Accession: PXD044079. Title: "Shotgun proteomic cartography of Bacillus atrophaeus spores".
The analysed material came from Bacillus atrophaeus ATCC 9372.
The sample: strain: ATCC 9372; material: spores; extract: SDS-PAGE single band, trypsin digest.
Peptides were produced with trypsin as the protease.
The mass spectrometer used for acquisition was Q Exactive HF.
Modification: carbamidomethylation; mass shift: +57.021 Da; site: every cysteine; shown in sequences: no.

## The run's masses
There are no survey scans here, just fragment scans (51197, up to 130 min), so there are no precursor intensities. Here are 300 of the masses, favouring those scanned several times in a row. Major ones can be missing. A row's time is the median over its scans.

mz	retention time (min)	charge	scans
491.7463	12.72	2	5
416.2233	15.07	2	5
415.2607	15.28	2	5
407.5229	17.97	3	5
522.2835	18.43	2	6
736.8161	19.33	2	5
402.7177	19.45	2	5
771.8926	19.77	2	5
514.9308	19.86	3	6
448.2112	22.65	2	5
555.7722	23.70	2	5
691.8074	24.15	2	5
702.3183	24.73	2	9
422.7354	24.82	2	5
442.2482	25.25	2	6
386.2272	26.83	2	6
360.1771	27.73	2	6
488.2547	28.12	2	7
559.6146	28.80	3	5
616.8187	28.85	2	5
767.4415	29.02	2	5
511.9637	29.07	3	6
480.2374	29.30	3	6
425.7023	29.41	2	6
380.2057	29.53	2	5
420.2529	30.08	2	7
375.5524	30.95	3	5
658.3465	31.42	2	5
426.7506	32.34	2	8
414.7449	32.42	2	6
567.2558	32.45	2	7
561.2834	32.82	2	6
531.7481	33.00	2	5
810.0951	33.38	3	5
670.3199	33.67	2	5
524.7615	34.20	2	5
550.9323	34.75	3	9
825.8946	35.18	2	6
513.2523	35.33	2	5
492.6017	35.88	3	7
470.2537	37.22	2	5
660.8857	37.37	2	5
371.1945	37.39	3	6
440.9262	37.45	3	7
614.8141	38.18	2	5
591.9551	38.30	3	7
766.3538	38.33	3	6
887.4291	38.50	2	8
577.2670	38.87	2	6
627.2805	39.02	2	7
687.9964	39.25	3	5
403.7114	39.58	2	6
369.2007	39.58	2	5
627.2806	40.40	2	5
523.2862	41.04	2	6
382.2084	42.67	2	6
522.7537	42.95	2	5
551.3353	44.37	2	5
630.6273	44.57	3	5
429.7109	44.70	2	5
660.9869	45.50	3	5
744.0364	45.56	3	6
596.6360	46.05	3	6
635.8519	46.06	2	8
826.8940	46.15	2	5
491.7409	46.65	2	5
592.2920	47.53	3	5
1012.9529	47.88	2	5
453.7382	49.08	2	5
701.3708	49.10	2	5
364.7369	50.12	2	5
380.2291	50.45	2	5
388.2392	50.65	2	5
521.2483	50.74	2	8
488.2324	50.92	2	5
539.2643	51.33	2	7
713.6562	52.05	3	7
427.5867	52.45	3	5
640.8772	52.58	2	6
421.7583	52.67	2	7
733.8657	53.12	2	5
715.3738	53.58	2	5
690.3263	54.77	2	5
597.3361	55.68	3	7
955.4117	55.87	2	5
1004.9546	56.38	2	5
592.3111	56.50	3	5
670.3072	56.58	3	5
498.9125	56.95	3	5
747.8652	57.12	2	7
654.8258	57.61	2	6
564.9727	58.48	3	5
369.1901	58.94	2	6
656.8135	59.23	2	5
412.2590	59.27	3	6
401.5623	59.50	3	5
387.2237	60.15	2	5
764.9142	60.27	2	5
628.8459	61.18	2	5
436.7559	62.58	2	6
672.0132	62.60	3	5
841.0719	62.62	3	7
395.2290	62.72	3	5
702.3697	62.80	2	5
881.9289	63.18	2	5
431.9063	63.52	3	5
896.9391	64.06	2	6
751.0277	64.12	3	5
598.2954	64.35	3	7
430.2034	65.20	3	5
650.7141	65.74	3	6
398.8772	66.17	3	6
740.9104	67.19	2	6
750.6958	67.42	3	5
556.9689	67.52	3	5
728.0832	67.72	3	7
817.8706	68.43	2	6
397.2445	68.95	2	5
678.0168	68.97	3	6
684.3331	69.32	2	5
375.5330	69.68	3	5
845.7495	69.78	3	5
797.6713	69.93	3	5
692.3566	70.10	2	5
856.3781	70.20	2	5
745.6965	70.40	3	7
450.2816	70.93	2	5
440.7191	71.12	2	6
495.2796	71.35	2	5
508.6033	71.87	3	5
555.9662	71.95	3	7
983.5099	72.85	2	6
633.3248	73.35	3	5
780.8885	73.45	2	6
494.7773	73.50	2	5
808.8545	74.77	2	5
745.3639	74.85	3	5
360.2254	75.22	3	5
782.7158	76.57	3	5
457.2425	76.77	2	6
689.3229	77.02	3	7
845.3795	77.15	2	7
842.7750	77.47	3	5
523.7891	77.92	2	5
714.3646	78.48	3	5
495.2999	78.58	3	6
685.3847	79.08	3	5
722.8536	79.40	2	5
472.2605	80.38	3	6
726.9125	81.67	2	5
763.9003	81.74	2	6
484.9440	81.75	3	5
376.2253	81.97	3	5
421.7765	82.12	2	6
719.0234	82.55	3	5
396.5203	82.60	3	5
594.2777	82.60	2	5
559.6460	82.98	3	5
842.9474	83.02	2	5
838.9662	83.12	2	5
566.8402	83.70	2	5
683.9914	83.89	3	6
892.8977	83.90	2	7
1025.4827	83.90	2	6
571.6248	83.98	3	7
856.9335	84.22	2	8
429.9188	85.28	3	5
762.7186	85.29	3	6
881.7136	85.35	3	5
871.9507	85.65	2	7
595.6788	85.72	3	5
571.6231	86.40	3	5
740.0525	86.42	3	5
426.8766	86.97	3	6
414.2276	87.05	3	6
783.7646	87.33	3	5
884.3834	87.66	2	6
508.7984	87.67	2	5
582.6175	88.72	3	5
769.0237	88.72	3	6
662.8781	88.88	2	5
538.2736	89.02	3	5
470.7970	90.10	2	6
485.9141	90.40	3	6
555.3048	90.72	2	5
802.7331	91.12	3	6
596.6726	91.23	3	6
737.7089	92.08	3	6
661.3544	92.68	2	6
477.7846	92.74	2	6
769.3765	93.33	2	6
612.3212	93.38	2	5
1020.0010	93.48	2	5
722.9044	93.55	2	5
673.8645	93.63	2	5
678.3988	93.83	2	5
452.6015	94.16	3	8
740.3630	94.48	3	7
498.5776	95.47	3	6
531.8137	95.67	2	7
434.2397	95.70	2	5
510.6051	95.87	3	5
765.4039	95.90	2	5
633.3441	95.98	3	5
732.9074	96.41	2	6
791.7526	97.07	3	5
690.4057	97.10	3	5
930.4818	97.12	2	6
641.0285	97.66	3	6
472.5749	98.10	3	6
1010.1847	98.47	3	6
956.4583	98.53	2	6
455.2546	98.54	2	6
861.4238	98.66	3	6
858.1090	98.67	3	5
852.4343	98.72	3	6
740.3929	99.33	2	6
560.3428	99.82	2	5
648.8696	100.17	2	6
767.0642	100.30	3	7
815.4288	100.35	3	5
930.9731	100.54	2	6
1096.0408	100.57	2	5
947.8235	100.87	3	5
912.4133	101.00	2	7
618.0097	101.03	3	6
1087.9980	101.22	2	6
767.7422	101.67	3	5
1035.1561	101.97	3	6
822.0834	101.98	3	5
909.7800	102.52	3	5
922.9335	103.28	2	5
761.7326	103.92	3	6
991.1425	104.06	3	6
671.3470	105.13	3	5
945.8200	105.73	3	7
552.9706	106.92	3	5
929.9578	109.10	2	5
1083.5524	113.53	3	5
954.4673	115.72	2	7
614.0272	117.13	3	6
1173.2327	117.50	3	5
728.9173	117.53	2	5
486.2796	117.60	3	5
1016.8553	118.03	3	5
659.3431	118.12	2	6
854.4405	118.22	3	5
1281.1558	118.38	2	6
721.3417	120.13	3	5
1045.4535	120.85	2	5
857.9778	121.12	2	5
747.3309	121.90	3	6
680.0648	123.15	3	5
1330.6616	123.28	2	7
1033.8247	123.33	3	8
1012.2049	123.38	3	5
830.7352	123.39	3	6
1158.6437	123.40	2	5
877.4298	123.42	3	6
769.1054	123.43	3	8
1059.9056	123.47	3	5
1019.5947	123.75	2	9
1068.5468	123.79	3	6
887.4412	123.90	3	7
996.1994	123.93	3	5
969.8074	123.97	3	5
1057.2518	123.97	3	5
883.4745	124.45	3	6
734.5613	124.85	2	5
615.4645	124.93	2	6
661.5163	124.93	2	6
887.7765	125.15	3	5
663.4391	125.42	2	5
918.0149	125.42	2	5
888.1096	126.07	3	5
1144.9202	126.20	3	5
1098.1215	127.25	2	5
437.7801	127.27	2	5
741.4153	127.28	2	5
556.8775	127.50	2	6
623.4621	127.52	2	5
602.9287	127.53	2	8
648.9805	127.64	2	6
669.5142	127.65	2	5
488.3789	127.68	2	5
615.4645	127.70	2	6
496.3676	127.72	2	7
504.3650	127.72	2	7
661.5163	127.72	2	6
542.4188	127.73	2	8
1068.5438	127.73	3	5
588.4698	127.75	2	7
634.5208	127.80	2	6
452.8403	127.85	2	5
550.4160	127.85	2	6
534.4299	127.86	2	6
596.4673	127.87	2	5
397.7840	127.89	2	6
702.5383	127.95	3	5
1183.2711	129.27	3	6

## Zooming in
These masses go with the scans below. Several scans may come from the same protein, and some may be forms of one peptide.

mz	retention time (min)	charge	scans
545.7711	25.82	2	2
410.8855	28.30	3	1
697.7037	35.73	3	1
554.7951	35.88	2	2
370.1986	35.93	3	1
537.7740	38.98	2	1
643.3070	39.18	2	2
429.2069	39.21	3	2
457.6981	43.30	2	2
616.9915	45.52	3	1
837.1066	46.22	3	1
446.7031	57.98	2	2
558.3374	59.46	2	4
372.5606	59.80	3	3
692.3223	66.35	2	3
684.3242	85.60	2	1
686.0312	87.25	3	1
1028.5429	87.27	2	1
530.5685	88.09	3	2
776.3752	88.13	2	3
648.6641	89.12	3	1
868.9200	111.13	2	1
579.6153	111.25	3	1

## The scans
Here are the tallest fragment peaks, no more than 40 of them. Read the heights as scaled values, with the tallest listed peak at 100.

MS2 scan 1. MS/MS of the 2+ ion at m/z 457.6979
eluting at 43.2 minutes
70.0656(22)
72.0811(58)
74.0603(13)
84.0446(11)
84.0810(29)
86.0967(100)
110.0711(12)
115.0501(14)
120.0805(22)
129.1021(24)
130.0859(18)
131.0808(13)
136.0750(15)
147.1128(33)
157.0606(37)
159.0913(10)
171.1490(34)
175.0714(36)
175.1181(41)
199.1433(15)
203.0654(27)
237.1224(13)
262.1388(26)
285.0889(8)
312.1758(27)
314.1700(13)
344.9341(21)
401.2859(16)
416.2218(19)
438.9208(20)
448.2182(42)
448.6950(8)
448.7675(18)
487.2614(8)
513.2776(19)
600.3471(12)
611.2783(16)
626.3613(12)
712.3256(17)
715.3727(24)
Likeliest peptide: SDTYWDK, 0.99
From: Dipeptide ABC transporter (Dipeptide-binding lipoprotein) (BATR1942_04165, A0ABM5LVM4)
What each peak is:
74.06 → T immonium
84.08 → K-NH3 immonium
129.10 → y_1-H2O
130.09 → y_1-NH3
136.08 → Y immonium
147.11 → y_1
159.09 → W immonium
175.07 → a_2
203.07 → b_2
262.14 → y_2
448.22 → y_3
448.70 → p-H2O 2+
611.28 → y_4
712.33 → y_5

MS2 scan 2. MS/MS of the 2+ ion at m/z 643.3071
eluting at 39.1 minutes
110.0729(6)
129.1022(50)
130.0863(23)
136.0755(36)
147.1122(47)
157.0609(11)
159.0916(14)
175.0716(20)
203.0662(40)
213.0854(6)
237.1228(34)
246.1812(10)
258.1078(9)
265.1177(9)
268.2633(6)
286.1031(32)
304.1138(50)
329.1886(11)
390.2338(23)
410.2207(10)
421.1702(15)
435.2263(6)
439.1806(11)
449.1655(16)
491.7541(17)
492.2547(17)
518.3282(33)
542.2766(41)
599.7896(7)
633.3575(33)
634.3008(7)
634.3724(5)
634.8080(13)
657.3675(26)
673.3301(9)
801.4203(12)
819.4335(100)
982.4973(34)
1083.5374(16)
Compared with scan 1, the neutral mass is about 371.22 Da heavier. The peaks in common include that scan's b_2 and y_1. Shifted by that mass: scan 1's y_2 to 633.36 (y_6 here), y_3 to 819.43 (y_7 here), y_4 to 982.50 (y_8 here), y_5 to 1083.54 (y_9 here).
Likeliest peptide: SDTYWDKGSVK, 0.99
From: Dipeptide ABC transporter (Dipeptide-binding lipoprotein) (BATR1942_04165, A0ABM5LVM4)
What each peak is:
129.10 → y_1-H2O
130.09 → y_1-NH3
136.08 → Y immonium
147.11 → y_1
159.09 → W immonium
175.07 → a_2
203.07 → b_2
237.12 → int. TY-CO
246.18 → y_2
265.12 → int. TY
286.10 → b_3-H2O
304.11 → b_3
390.23 → y_4
410.22 → y_7 2+
449.17 → b_4-H2O
491.75 → y_8 2+
492.25 → y_8 2+ isotope
518.33 → y_5
542.28 → y_9 2+
599.79 → y_10 2+
633.36 → y_6
634.30 → p-H2O 2+
801.42 → y_7-H2O
819.43 → y_7
982.50 → y_8
1083.54 → y_9

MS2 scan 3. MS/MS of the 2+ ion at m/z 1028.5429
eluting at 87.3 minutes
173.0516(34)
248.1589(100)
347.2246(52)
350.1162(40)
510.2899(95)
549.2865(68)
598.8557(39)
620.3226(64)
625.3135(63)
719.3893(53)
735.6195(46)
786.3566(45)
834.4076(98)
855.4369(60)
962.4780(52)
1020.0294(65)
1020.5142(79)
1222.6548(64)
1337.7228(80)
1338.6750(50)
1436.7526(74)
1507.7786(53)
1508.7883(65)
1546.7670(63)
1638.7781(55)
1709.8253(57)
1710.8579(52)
Likeliest peptide: KAFAMAVDQKEIVDYVTK, 0.99
From: Dipeptide ABC transporter (Dipeptide-binding lipoprotein) (BATR1942_04165, A0ABM5LVM4)
What each peak is:
248.16 → y_2
347.22 → y_3
510.29 → y_4
549.29 → b_5
620.32 → b_6
625.31 → y_5
719.39 → b_7
834.41 → b_8
855.44 → b_15 2+
962.48 → b_9
1020.03 → p-NH3 2+
1222.65 → y_10
1436.75 → y_12
1507.78 → y_13
1508.79 → y_13 isotope
1546.77 → b_14
1709.83 → b_15

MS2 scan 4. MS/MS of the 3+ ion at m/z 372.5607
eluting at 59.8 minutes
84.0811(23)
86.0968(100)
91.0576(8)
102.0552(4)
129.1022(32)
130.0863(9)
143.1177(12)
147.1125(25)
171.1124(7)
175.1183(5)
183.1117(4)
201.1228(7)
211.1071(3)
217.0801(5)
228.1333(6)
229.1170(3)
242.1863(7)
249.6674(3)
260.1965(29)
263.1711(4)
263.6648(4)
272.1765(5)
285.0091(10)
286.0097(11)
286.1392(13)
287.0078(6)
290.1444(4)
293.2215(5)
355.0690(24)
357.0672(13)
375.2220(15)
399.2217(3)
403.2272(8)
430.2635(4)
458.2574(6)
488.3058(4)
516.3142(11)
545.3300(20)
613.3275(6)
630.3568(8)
Likeliest peptide: LKSELGIDIK, 0.99
From: Dipeptide ABC transporter (Dipeptide-binding lipoprotein) (BATR1942_04165, A0ABM5LVM4)
What each peak is:
84.08 → K-NH3 immonium
86.10 → L/I immonium
102.06 → E immonium
129.10 → y_1-H2O
130.09 → y_1-NH3
143.12 → int. LG-CO
147.11 → y_1
171.11 → int. LG
201.12 → int. ID-CO
217.08 → int. SE
229.12 → int. ID
242.19 → b_2
260.20 → y_2
286.14 → int. GID
375.22 → y_3
399.22 → int. LGID
430.26 → a_4
458.26 → b_4
488.31 → y_4
545.33 → y_5

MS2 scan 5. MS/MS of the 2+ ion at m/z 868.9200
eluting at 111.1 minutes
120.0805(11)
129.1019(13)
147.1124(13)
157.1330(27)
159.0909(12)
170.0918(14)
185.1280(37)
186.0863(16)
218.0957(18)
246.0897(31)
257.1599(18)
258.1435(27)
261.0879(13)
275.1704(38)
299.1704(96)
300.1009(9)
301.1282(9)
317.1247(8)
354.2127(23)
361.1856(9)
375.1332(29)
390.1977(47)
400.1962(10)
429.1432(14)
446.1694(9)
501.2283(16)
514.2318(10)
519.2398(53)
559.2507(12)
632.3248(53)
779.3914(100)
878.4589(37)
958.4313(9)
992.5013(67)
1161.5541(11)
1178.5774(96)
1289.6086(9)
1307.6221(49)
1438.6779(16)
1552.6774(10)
Likeliest peptide: LANMEWNVFLEDQK, 0.99
From: Dipeptide ABC transporter (Dipeptide-binding lipoprotein) (BATR1942_04165, A0ABM5LVM4)
What each peak is:
120.08 → F immonium
129.10 → y_1-H2O
147.11 → y_1
157.13 → a_2
159.09 → W immonium
185.13 → b_2
186.09 → int. AN
218.10 → int. NM-CO
246.09 → int. NM
257.16 → y_2-H2O
258.14 → y_2-NH3
261.09 → int. ME
275.17 → y_2
299.17 → b_3
301.13 → int. WN
317.12 → int. ANM
361.19 → int. NVF
375.13 → int. NME
390.20 → y_3
400.20 → int. WNV
446.17 → int. ANME
501.23 → y_4-H2O
519.24 → y_4
559.25 → b_5
632.32 → y_5
779.39 → y_6
878.46 → y_7
992.50 → y_8
1161.55 → y_9-NH3
1178.58 → y_9
1289.61 → y_10-H2O
1307.62 → y_10

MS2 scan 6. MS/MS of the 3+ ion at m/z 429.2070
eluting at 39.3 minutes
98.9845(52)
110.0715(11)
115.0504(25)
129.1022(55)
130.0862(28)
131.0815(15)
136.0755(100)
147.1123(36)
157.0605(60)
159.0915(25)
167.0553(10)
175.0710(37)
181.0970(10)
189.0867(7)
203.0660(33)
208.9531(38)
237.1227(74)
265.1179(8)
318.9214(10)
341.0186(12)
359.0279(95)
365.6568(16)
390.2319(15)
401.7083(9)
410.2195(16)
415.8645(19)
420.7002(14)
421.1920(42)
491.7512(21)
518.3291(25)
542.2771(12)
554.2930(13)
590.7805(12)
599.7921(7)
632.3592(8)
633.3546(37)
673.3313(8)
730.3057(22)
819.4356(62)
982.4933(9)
The same neutral mass as scan 2, in a different charge state and at about the same time. Recurring here: scan 2's y_5, y_6, y_7, y_7 2+, y_8, y_8 2+, y_9 2+ and y_10 2+.
Likeliest peptide: SDTYWDKGSVK, 0.99
From: Dipeptide ABC transporter (Dipeptide-binding lipoprotein) (BATR1942_04165, A0ABM5LVM4)
What each peak is:
129.10 → y_1-H2O
130.09 → y_1-NH3
136.08 → Y immonium
147.11 → y_1
159.09 → W immonium
175.07 → a_2
203.07 → b_2
237.12 → int. TY-CO
265.12 → int. TY
390.23 → y_4
401.71 → y_7-NH3 2+
410.22 → y_7 2+
491.75 → y_8 2+
518.33 → y_5
542.28 → y_9 2+
590.78 → y_10-H2O 2+
599.79 → y_10 2+
633.35 → y_6
819.44 → y_7
982.49 → y_8

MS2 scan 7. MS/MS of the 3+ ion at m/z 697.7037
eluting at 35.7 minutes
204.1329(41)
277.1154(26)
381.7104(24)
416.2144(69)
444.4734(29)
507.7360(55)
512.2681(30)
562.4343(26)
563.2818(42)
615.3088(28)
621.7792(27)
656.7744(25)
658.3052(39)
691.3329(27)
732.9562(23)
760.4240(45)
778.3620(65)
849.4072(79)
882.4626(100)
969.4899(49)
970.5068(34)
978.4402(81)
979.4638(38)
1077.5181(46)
Likeliest peptide: NKEKPAHAFVSPGLAQPDGK, 0.90
From: Dipeptide ABC transporter (Dipeptide-binding lipoprotein) (BATR1942_04165, A0ABM5LVM4)
What each peak is:
204.13 → y_2
416.21 → y_4
512.27 → b_9 2+
615.31 → y_6
882.46 → y_9
969.49 → y_10

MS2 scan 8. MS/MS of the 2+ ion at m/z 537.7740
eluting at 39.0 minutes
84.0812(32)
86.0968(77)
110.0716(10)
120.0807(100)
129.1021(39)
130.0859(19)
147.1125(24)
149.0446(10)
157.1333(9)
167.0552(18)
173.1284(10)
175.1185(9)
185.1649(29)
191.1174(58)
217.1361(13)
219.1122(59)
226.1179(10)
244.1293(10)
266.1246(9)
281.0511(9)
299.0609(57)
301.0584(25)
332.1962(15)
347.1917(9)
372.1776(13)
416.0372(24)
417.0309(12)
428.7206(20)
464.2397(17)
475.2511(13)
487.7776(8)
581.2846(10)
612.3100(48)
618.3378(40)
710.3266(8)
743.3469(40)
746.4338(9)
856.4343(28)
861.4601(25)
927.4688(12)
Likeliest peptide: FALMHQAEK, 0.99
From: Dipeptide ABC transporter (Dipeptide-binding lipoprotein) (BATR1942_04165, A0ABM5LVM4)
What each peak is:
84.08 → K-NH3 immonium
86.10 → L/I immonium
110.07 → H immonium
120.08 → F immonium
129.10 → y_1-H2O
130.09 → y_1-NH3
147.11 → y_1
191.12 → a_2
219.11 → b_2
266.12 → int. HQ
332.20 → b_3
347.19 → y_3
372.18 → y_6 2+
428.72 → y_7 2+
464.24 → y_8 2+
475.25 → y_4
612.31 → y_5
743.35 → y_6
856.43 → y_7
927.47 → y_8

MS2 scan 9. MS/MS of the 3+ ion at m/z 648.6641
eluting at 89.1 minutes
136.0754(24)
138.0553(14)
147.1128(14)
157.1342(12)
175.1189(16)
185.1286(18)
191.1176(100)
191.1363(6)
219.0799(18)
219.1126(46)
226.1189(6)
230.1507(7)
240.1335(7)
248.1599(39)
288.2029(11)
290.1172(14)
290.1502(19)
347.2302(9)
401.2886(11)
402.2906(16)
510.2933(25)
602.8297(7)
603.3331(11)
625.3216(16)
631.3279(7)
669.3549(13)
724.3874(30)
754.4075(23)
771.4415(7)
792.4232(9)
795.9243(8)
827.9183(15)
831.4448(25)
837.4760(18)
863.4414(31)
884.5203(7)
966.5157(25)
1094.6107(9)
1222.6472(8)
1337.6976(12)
Compared with scan 3, the neutral mass is about 112.10 Da lighter. The peaks in common include that scan's y_2, y_3, y_4 and y_5.
Likeliest peptide: AFAM[Oxidation]AVDQKEIVDYVTK, 0.99
From: Dipeptide ABC transporter (Dipeptide-binding lipoprotein) (BATR1942_04165, A0ABM5LVM4)
What each peak is:
136.08 → Y immonium
147.11 → y_1
191.12 → a_2
219.08 → int. AM[Oxidation]
219.11 → b_2
230.15 → y_2-H2O
248.16 → y_2
290.12 → int. AM[Oxidation]A
290.15 → b_3
347.23 → y_3
510.29 → y_4
602.83 → y_10-H2O 2+
603.33 → y_10-NH3 2+
625.32 → y_5
669.35 → y_11 2+
724.39 → y_6
754.41 → y_13 2+
795.92 → y_14-CH4SO 2+
827.92 → y_14 2+
831.44 → y_15-CH4SO 2+
837.48 → y_7
863.44 → y_15 2+
966.52 → y_8
1094.61 → y_9
1337.70 → y_11

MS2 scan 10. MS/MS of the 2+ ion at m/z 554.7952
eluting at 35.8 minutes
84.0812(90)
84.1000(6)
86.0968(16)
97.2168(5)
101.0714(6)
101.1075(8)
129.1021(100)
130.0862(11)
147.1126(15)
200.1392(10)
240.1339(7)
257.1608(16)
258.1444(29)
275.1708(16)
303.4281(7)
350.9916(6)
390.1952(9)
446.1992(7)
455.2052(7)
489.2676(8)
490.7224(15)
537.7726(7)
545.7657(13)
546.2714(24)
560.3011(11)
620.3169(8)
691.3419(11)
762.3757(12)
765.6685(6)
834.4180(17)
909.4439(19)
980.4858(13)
Relative to scan 3, this peptide measures about 947.50 Da lighter. Shared peaks include that scan's b_6 and b_8. Moved by the same mass: that scan's y_12 to 489.27 (y_4 here).
Likeliest peptide: KAFAMAVDQK, 0.99
From: Dipeptide ABC transporter (Dipeptide-binding lipoprotein) (BATR1942_04165, A0ABM5LVM4)
What each peak is:
84.08 → K-NH3 immonium
101.07 → Q immonium
101.11 → a_1
129.10 → y_1-H2O
130.09 → y_1-NH3
147.11 → y_1
200.14 → b_2
257.16 → y_2-H2O
258.14 → y_2-NH3
275.17 → y_2
390.20 → y_3
489.27 → y_4
546.27 → p-NH3 2+
560.30 → y_5
620.32 → b_6
691.34 → y_6
762.38 → y_7
834.42 → b_8
909.44 → y_8
980.49 → y_9

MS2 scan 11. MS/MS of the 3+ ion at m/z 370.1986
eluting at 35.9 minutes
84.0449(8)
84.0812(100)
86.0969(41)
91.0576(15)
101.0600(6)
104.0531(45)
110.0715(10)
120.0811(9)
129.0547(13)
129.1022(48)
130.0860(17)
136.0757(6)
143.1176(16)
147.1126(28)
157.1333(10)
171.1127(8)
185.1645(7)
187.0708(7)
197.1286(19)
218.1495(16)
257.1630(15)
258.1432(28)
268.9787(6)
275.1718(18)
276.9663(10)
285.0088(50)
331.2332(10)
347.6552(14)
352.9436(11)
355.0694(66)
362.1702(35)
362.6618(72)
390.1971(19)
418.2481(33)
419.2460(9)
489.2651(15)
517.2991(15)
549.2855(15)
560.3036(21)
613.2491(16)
Same neutral mass as scan 10, in a different charge state and at about the same time. Shared peaks include that scan's y_1, y_2, y_3, y_4 and y_5.
Likeliest peptide: KAFAMAVDQK, 0.99
From: Dipeptide ABC transporter (Dipeptide-binding lipoprotein) (BATR1942_04165, A0ABM5LVM4)
What each peak is:
84.04 → Q-NH3 immonium
84.08 → K-NH3 immonium
104.05 → M immonium
120.08 → F immonium
129.10 → y_1-H2O
130.09 → y_1-NH3
147.11 → y_1
257.16 → y_2-H2O
258.14 → y_2-NH3
275.17 → y_2
390.20 → y_3
418.25 → b_4
489.27 → y_4
549.29 → b_5
560.30 → y_5

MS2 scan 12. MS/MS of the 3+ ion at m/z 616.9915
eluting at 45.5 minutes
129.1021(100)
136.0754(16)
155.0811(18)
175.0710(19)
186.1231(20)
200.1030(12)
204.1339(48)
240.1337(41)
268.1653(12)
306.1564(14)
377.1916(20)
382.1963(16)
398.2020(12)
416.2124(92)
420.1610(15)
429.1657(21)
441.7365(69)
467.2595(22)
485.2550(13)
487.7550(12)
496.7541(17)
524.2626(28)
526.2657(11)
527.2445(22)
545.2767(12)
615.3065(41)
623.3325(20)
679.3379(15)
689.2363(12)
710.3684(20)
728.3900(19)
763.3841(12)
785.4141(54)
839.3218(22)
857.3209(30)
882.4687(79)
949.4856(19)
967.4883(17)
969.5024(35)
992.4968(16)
Compared with scan 7, this peptide measures about 242.14 Da lighter. The peaks in common include that scan's y_2, y_4, y_6, y_9 and y_10.
Likeliest peptide: EKPAHAFVSPGLAQPDGK, 0.90
From: Dipeptide ABC transporter (Dipeptide-binding lipoprotein) (BATR1942_04165, A0ABM5LVM4)
What each peak is:
129.10 → y_1-H2O
155.08 → int. PG
186.12 → y_2-H2O
200.10 → int. AQ
204.13 → y_2
240.13 → b_2-H2O
268.17 → int. PGL
306.16 → int. PAH
377.19 → int. PAHA
382.20 → b_7-H2O 2+
398.20 → y_4-H2O
416.21 → y_4
441.74 → y_9 2+
467.26 → int. PGLAQ
485.26 → y_10 2+
524.26 → b_10-NH3 2+
526.27 → y_5-H2O
527.24 → y_5-NH3
545.28 → b_5-H2O
615.31 → y_6
623.33 → int. PAHAFV
728.39 → y_7
763.38 → b_7-H2O
785.41 → y_8
882.47 → y_9
949.49 → b_9-H2O
967.49 → b_9
969.50 → y_10

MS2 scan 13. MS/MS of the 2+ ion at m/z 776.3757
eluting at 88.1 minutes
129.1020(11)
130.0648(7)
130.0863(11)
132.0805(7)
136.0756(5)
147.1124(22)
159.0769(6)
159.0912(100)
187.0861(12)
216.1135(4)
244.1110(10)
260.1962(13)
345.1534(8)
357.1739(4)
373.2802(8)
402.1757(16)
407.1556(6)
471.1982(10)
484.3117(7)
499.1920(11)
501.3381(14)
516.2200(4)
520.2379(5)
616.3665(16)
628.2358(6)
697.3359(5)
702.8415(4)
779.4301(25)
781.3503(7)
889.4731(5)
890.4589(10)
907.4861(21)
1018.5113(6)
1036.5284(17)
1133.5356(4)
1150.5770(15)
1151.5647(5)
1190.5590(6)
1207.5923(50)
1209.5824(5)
Likeliest peptide: TGWGNEQYDQLIK, 0.99
From: Dipeptide ABC transporter (Dipeptide-binding lipoprotein) (BATR1942_04165, A0ABM5LVM4)
What each peak is:
129.10 → y_1-H2O
130.09 → y_1-NH3
136.08 → Y immonium
147.11 → y_1
159.08 → b_2
159.09 → W immonium
260.20 → y_2
345.15 → b_3
357.17 → int. DQL
373.28 → y_3
402.18 → b_4
407.16 → int. QYD
484.31 → y_4-NH3
499.19 → b_5-NH3
501.34 → y_4
516.22 → b_5
520.24 → int. YDQL
616.37 → y_5
628.24 → b_6-NH3
697.34 → y_11 2+
779.43 → y_6
889.47 → y_7-H2O
890.46 → y_7-NH3
907.49 → y_7
1018.51 → y_8-H2O
1036.53 → y_8
1133.54 → y_9-NH3
1150.58 → y_9
1190.56 → y_10-NH3
1207.59 → y_10

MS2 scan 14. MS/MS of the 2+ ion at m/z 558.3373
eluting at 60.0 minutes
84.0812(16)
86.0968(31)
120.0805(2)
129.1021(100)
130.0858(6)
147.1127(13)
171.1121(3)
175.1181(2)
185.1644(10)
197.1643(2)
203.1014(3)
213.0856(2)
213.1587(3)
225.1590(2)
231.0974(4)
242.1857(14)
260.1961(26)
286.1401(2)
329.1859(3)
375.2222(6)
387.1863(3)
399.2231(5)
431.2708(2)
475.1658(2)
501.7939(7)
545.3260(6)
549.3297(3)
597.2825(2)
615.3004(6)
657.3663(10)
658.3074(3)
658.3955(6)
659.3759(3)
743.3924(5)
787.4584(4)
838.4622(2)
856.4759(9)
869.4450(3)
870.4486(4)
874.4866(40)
The same neutral mass as scan 4, at another charge and at about the same time. The peaks in common include that scan's b_2, y_1, y_2, y_3 and y_5.
Likeliest peptide: LKSELGIDIK, 0.99
From: Dipeptide ABC transporter (Dipeptide-binding lipoprotein) (BATR1942_04165, A0ABM5LVM4)
What each peak is:
84.08 → K-NH3 immonium
86.10 → L/I immonium
129.10 → y_1-H2O
130.09 → y_1-NH3
147.11 → y_1
171.11 → int. LG
225.16 → b_2-NH3
242.19 → b_2
260.20 → y_2
286.14 → int. GID
375.22 → y_3
387.19 → int. SELG
399.22 → int. LGID
501.79 → y_9 2+
545.33 → y_5
549.33 → p-H2O 2+
787.46 → y_7
838.46 → b_8-H2O
856.48 → b_8
874.49 → y_8

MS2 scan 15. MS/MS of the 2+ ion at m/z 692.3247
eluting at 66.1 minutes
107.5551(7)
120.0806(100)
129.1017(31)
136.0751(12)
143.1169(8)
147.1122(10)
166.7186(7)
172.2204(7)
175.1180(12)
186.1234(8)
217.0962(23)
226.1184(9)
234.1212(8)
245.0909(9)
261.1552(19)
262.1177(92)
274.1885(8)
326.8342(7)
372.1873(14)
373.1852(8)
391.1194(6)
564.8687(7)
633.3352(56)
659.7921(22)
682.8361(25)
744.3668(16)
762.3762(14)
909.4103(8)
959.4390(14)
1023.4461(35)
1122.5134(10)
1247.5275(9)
Likeliest peptide: FNVNM[Oxidation]EPFQNK, 0.99
From: Dipeptide ABC transporter (Dipeptide-binding lipoprotein) (BATR1942_04165, A0ABM5LVM4)
What each peak is:
120.08 → F immonium
129.10 → y_1-H2O
147.11 → y_1
234.12 → a_2
245.09 → b_2-NH3
261.16 → y_2
262.12 → b_2
372.19 → y_3-NH3
373.19 → int. PFQ
633.34 → y_5
744.37 → y_6-H2O
762.38 → y_6
909.41 → y_7
1023.45 → y_8
1122.51 → y_9

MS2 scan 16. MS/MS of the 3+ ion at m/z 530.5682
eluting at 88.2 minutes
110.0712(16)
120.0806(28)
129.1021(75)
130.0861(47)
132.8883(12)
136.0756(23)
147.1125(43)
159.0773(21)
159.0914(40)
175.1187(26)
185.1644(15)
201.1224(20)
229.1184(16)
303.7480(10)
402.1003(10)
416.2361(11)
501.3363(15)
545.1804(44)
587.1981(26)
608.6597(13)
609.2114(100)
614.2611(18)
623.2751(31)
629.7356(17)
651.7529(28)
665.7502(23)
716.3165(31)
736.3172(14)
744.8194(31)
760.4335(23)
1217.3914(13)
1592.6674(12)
Likeliest peptide: TGWGNEQYDQLIK + a calcium ion in place of two protons (+37.947 Da) (site open), 0.40; alternatively another sequence or form, 0.60
From: Dipeptide ABC transporter (Dipeptide-binding lipoprotein) (BATR1942_04165, A0ABM5LVM4), if the peptide is right
What each peak is:
129.10 → y_1-H2O
130.09 → y_1-NH3
136.08 → Y immonium
147.11 → y_1
159.08 → b_2
159.09 → W immonium
501.34 → y_4
614.26 → y_10-H2O 2+
623.28 → y_10 2+
716.32 → y_11 2+
736.32 → y_12-NH3 2+
744.82 → y_12 2+

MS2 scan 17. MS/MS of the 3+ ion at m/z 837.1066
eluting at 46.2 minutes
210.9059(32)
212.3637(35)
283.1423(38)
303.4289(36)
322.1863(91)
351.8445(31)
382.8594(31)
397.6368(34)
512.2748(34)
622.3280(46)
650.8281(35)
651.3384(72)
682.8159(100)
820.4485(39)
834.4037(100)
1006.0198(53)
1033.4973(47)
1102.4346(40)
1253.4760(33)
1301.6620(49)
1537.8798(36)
Against scan 7, the neutral mass is about 418.21 Da heavier. Shared peaks include scan 7's b_9 2+. Shifted by that mass: that scan's y_2 to 622.33 (y_5 here), y_4 to 834.40 (y_7 here), y_6 to 1033.50 (y_9 here).
Likeliest peptide: NKEKPAHAFVSPGLAQPDGKDFR, 0.90
From: Dipeptide ABC transporter (Dipeptide-binding lipoprotein) (BATR1942_04165, A0ABM5LVM4)
What each peak is:
322.19 → y_2
512.27 → b_9 2+
622.33 → y_5
650.83 → y_12 2+
651.34 → b_6-NH3
834.40 → y_7
1033.50 → y_9

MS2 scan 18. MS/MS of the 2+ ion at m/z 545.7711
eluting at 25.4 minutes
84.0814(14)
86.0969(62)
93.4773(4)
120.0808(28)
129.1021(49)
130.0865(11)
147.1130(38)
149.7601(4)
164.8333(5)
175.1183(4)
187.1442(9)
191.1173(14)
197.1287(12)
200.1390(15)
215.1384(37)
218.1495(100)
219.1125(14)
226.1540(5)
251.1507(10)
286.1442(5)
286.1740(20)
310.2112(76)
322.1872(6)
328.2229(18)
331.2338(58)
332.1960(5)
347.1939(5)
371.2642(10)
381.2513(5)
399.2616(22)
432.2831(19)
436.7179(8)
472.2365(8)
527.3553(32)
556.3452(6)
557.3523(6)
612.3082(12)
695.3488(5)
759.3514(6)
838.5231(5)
Against scan 8, the neutral mass is about 15.99 Da heavier. The peaks in common include scan 8's b_2, b_3, y_1, y_3 and y_5. Shifted by that mass, divided by the ion's charge: scan 8's y_6 to 759.35, y_7 2+ to 436.72, y_8 2+ to 472.24.
Likeliest peptide: FALM[Oxidation]HQAEK, 0.95
From: Dipeptide ABC transporter (Dipeptide-binding lipoprotein) (BATR1942_04165, A0ABM5LVM4)
What each peak is:
84.08 → K-NH3 immonium
86.10 → L/I immonium
120.08 → F immonium
129.10 → y_1-H2O
130.09 → y_1-NH3
147.11 → y_1
191.12 → a_2
219.11 → b_2
332.20 → b_3
347.19 → y_3
436.72 → y_7 2+
472.24 → y_8 2+
612.31 → y_5
695.35 → y_6-CH4SO
759.35 → y_6

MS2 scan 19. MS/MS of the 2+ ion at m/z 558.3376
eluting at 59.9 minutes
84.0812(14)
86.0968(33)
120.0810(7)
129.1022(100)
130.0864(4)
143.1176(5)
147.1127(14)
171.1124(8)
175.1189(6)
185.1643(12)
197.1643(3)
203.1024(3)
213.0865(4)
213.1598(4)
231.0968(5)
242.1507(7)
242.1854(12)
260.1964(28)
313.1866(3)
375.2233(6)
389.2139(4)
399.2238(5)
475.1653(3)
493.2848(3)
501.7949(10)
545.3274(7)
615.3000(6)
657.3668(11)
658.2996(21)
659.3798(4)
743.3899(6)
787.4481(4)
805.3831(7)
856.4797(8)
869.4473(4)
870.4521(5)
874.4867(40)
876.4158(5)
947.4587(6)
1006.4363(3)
Same neutral mass as scan 4, at another charge and at about the same time. The peaks in common include that scan's b_2, y_1, y_2, y_3 and y_5.
Likeliest peptide: LKSELGIDIK, 0.99
From: Dipeptide ABC transporter (Dipeptide-binding lipoprotein) (BATR1942_04165, A0ABM5LVM4)
What each peak is:
84.08 → K-NH3 immonium
86.10 → L/I immonium
129.10 → y_1-H2O
130.09 → y_1-NH3
147.11 → y_1
242.19 → b_2
260.20 → y_2
375.22 → y_3
399.22 → int. LGID
493.28 → y_9-NH3 2+
501.79 → y_9 2+
545.33 → y_5
787.45 → y_7
856.48 → b_8
874.49 → y_8
Likely co-fragmented peptide: VAAAFPGDVDR/2 at m/z 559.29, with b_2 171.11, y_1 175.12, b_3 242.15, b_4 313.19, y_3 389.21, y_7 805.38, y_8 876.42, y_9 947.46

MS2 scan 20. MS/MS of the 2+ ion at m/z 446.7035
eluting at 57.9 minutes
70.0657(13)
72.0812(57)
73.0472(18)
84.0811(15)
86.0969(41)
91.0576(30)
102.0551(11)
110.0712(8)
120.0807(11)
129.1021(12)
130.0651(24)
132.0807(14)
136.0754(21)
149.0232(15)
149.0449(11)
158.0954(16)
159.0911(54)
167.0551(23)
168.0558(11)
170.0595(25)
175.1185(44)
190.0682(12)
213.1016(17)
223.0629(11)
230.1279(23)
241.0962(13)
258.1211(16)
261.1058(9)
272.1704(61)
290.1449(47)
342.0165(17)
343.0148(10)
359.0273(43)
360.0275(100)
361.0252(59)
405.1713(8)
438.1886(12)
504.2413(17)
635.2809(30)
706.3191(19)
Likeliest peptide: WAMVDDR, 0.99
From: Dipeptide ABC transporter (Dipeptide-binding lipoprotein) (BATR1942_04165, A0ABM5LVM4)
What each peak is:
72.08 → V immonium
159.09 → W immonium
175.12 → y_1
230.13 → a_2
258.12 → b_2
290.14 → y_2
405.17 → y_3
438.19 → p-NH3 2+
504.24 → y_4
635.28 → y_5
706.32 → y_6

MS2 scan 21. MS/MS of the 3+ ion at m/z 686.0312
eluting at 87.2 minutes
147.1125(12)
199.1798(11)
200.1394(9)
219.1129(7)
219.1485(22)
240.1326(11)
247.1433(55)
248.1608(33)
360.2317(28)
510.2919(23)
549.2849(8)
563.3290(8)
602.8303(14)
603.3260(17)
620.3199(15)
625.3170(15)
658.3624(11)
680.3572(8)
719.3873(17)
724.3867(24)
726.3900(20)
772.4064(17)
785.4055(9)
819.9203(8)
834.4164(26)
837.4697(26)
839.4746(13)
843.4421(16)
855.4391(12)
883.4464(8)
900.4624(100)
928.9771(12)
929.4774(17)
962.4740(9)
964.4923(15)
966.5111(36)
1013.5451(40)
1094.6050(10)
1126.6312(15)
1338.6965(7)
Same neutral mass as scan 3, at another charge and at about the same time. The peaks in common include that scan's b_6, b_7, b_8, b_9, b_15 2+, y_2, y_4 and y_5.
Likeliest peptide: KAFAMAVDQKEIVDYVTK, 0.99
From: Dipeptide ABC transporter (Dipeptide-binding lipoprotein) (BATR1942_04165, A0ABM5LVM4)
What each peak is:
147.11 → y_1
200.14 → b_2
219.11 → int. AF
248.16 → y_2
510.29 → y_4
549.28 → b_5
602.83 → y_10-H2O 2+
603.33 → y_10-NH3 2+
620.32 → b_6
625.32 → y_5
680.36 → p-NH3 3+
719.39 → b_7
724.39 → y_6
819.92 → y_14 2+
834.42 → b_8
837.47 → y_7
855.44 → b_15 2+
928.98 → y_16 2+
929.48 → y_16 2+ isotope
962.47 → b_9
964.49 → y_17 2+
966.51 → y_8
1094.61 → y_9
Likely co-fragmented peptide: VFLIGANGQIGQR/2 at m/z 686.89, with b_2 247.14, y_6 658.36, y_7 772.41, y_8 843.44, y_9 900.46, y_10 1013.55, y_11 1126.63

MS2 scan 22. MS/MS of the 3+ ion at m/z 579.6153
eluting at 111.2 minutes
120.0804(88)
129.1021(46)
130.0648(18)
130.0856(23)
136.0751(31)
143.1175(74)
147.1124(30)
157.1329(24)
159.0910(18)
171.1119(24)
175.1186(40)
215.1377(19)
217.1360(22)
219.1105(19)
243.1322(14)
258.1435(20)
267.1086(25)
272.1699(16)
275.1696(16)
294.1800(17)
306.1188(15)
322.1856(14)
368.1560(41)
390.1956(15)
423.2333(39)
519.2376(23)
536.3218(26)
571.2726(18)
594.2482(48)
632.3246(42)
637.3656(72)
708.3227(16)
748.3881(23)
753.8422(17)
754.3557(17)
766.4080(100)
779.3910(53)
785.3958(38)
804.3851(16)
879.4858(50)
Same neutral mass as scan 5, at another charge and at about the same time. Recurring here: scan 5's y_1, y_2, y_3, y_4, y_5 and y_6.
Likeliest peptide: LANMEWNVFLEDQK, 0.90
From: Dipeptide ABC transporter (Dipeptide-binding lipoprotein) (BATR1942_04165, A0ABM5LVM4)
What each peak is:
120.08 → F immonium
129.10 → y_1-H2O
130.09 → y_1-NH3
147.11 → y_1
157.13 → a_2
159.09 → W immonium
258.14 → y_2-NH3
275.17 → y_2
390.20 → y_3
519.24 → y_4
632.32 → y_5
779.39 → y_6

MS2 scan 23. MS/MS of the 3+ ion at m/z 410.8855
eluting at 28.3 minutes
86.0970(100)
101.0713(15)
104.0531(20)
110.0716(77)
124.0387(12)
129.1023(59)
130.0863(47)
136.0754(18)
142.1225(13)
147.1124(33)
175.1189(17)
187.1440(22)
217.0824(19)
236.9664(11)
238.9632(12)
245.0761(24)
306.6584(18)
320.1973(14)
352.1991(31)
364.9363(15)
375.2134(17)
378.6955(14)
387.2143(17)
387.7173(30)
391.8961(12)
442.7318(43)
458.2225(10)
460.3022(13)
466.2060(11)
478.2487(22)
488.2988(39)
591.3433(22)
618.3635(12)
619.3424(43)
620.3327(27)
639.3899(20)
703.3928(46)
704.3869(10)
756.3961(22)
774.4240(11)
Relative to scan 8, the neutral mass is about 156.10 Da heavier. Shared peaks include that scan's y_1. Moved by the same mass: that scan's b_2 to 375.21 (b_3 here), b_3 to 488.30 (b_4 here).
Likeliest peptide: RFALMHQAEK, 0.99
From: Dipeptide ABC transporter (Dipeptide-binding lipoprotein) (BATR1942_04165, A0ABM5LVM4)
What each peak is:
86.10 → L/I immonium
101.07 → Q immonium
104.05 → M immonium
110.07 → H immonium
129.10 → y_1-H2O
130.09 → y_1-NH3
147.11 → y_1
306.66 → y_5 2+
375.21 → b_3
442.73 → b_7 2+
458.22 → y_4-NH3
460.30 → a_4
466.21 → int. HQAE
478.25 → b_8 2+
488.30 → b_4
591.34 → a_5
619.34 → b_5
756.40 → b_6

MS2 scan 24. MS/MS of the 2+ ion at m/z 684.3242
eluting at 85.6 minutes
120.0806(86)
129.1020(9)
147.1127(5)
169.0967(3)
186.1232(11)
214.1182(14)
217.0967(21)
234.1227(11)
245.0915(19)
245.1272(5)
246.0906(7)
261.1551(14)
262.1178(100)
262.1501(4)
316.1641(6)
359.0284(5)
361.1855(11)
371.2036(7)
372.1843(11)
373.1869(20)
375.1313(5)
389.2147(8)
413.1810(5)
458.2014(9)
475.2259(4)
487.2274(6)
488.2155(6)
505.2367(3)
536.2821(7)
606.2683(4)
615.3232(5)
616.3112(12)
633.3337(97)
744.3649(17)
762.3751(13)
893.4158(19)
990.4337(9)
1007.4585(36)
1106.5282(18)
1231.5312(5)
Against scan 15, this peptide measures about 16.00 Da lighter. Recurring here: that scan's b_2, y_1, y_2, y_5 and y_6. Moved by the same mass: scan 15's y_7 to 893.42, y_8 to 1007.46, y_9 to 1106.53.
Likeliest peptide: FNVNMEPFQNK, 0.99
From: Dipeptide ABC transporter (Dipeptide-binding lipoprotein) (BATR1942_04165, A0ABM5LVM4)
What each peak is:
120.08 → F immonium
129.10 → y_1-H2O
147.11 → y_1
186.12 → int. NV-CO
214.12 → int. NV
234.12 → a_2
245.09 → b_2-NH3
245.13 → int. PF
246.09 → int. NM
261.16 → y_2
262.12 → b_2
361.19 → b_3
371.20 → y_3-H2O
372.18 → y_3-NH3
373.19 → int. PFQ
375.13 → int. NME
389.21 → y_3
458.20 → b_4-NH3
475.23 → b_4
487.23 → int. PFQN
536.28 → y_4
606.27 → b_5
616.31 → y_5-NH3
633.33 → y_5
744.36 → y_6-H2O
762.38 → y_6
893.42 → y_7
990.43 → y_8-NH3
1007.46 → y_8
1106.53 → y_9

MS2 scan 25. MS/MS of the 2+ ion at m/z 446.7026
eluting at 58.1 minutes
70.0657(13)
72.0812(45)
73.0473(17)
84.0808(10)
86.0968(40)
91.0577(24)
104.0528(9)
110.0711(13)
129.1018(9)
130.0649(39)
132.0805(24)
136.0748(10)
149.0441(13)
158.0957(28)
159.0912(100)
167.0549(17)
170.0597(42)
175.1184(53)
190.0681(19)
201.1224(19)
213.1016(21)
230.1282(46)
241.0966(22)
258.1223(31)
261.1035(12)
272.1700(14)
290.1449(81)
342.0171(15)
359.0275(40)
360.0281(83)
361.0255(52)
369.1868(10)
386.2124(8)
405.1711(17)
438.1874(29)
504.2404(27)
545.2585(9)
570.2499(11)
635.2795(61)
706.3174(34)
Same precursor as scan 20 and at about the same time. The peaks in common include scan 20's b_2, y_1, y_2, y_3, y_4, y_5 and y_6.
Likeliest peptide: WAMVDDR, 0.99
From: Dipeptide ABC transporter (Dipeptide-binding lipoprotein) (BATR1942_04165, A0ABM5LVM4)
What each peak is:
72.08 → V immonium
104.05 → M immonium
159.09 → W immonium
175.12 → y_1
230.13 → a_2
258.12 → b_2
290.14 → y_2
405.17 → y_3
438.19 → p-NH3 2+
504.24 → y_4
635.28 → y_5
706.32 → y_6

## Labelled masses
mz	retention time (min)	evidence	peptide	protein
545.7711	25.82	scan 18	FALM[Oxidation]HQAEK	Dipeptide ABC transporter (Dipeptide-binding lipoprotein) (A0ABM5LVM4)
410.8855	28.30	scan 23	RFALMHQAEK	Dipeptide ABC transporter (Dipeptide-binding lipoprotein) (A0ABM5LVM4)
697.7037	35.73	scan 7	NKEKPAHAFVSPGLAQPDGK	Dipeptide ABC transporter (Dipeptide-binding lipoprotein) (A0ABM5LVM4)
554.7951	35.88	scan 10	KAFAMAVDQK	Dipeptide ABC transporter (Dipeptide-binding lipoprotein) (A0ABM5LVM4)
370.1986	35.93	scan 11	KAFAMAVDQK	Dipeptide ABC transporter (Dipeptide-binding lipoprotein) (A0ABM5LVM4)
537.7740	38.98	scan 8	FALMHQAEK	Dipeptide ABC transporter (Dipeptide-binding lipoprotein) (A0ABM5LVM4)
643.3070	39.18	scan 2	SDTYWDKGSVK	Dipeptide ABC transporter (Dipeptide-binding lipoprotein) (A0ABM5LVM4)
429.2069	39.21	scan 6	SDTYWDKGSVK	Dipeptide ABC transporter (Dipeptide-binding lipoprotein) (A0ABM5LVM4)
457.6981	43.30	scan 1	SDTYWDK	Dipeptide ABC transporter (Dipeptide-binding lipoprotein) (A0ABM5LVM4)
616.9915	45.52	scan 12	EKPAHAFVSPGLAQPDGK	Dipeptide ABC transporter (Dipeptide-binding lipoprotein) (A0ABM5LVM4)
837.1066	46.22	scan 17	NKEKPAHAFVSPGLAQPDGKDFR	Dipeptide ABC transporter (Dipeptide-binding lipoprotein) (A0ABM5LVM4)
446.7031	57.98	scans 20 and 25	WAMVDDR	Dipeptide ABC transporter (Dipeptide-binding lipoprotein) (A0ABM5LVM4)
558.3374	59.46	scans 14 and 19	LKSELGIDIK	Dipeptide ABC transporter (Dipeptide-binding lipoprotein) (A0ABM5LVM4)
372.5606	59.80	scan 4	LKSELGIDIK	Dipeptide ABC transporter (Dipeptide-binding lipoprotein) (A0ABM5LVM4)
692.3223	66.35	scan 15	FNVNM[Oxidation]EPFQNK	Dipeptide ABC transporter (Dipeptide-binding lipoprotein) (A0ABM5LVM4)
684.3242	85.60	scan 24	FNVNMEPFQNK	Dipeptide ABC transporter (Dipeptide-binding lipoprotein) (A0ABM5LVM4)
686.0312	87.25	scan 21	KAFAMAVDQKEIVDYVTK	Dipeptide ABC transporter (Dipeptide-binding lipoprotein) (A0ABM5LVM4)
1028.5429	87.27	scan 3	KAFAMAVDQKEIVDYVTK	Dipeptide ABC transporter (Dipeptide-binding lipoprotein) (A0ABM5LVM4)
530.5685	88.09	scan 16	TGWGNEQYDQLIK and a calcium ion in place of two protons (+37.947 Da), position not fixed by the fragments (only a guess)	Dipeptide ABC transporter (Dipeptide-binding lipoprotein) (A0ABM5LVM4), if the peptide is right
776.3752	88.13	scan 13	TGWGNEQYDQLIK	Dipeptide ABC transporter (Dipeptide-binding lipoprotein) (A0ABM5LVM4)
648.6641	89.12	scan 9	AFAM[Oxidation]AVDQKEIVDYVTK	Dipeptide ABC transporter (Dipeptide-binding lipoprotein) (A0ABM5LVM4)
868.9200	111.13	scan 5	LANMEWNVFLEDQK	Dipeptide ABC transporter (Dipeptide-binding lipoprotein) (A0ABM5LVM4)
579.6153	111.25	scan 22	LANMEWNVFLEDQK	Dipeptide ABC transporter (Dipeptide-binding lipoprotein) (A0ABM5LVM4)

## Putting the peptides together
- Scans 1, 2, 3, 4, 5, 6, 7, 8, 9, 10, 11, 12, 13, 14, 15, 17, 18, 19, 20, 21, 22, 23, 24 and 25: 15 peptides of Dipeptide ABC transporter (Dipeptide-binding lipoprotein) (BATR1942_04165, A0ABM5LVM4). These scans cover residues 235-245, 251-257, 301-311, 315-355, 409-432, 466-478 and 489-498 of its 541 residues. Scan 16 may belong here too.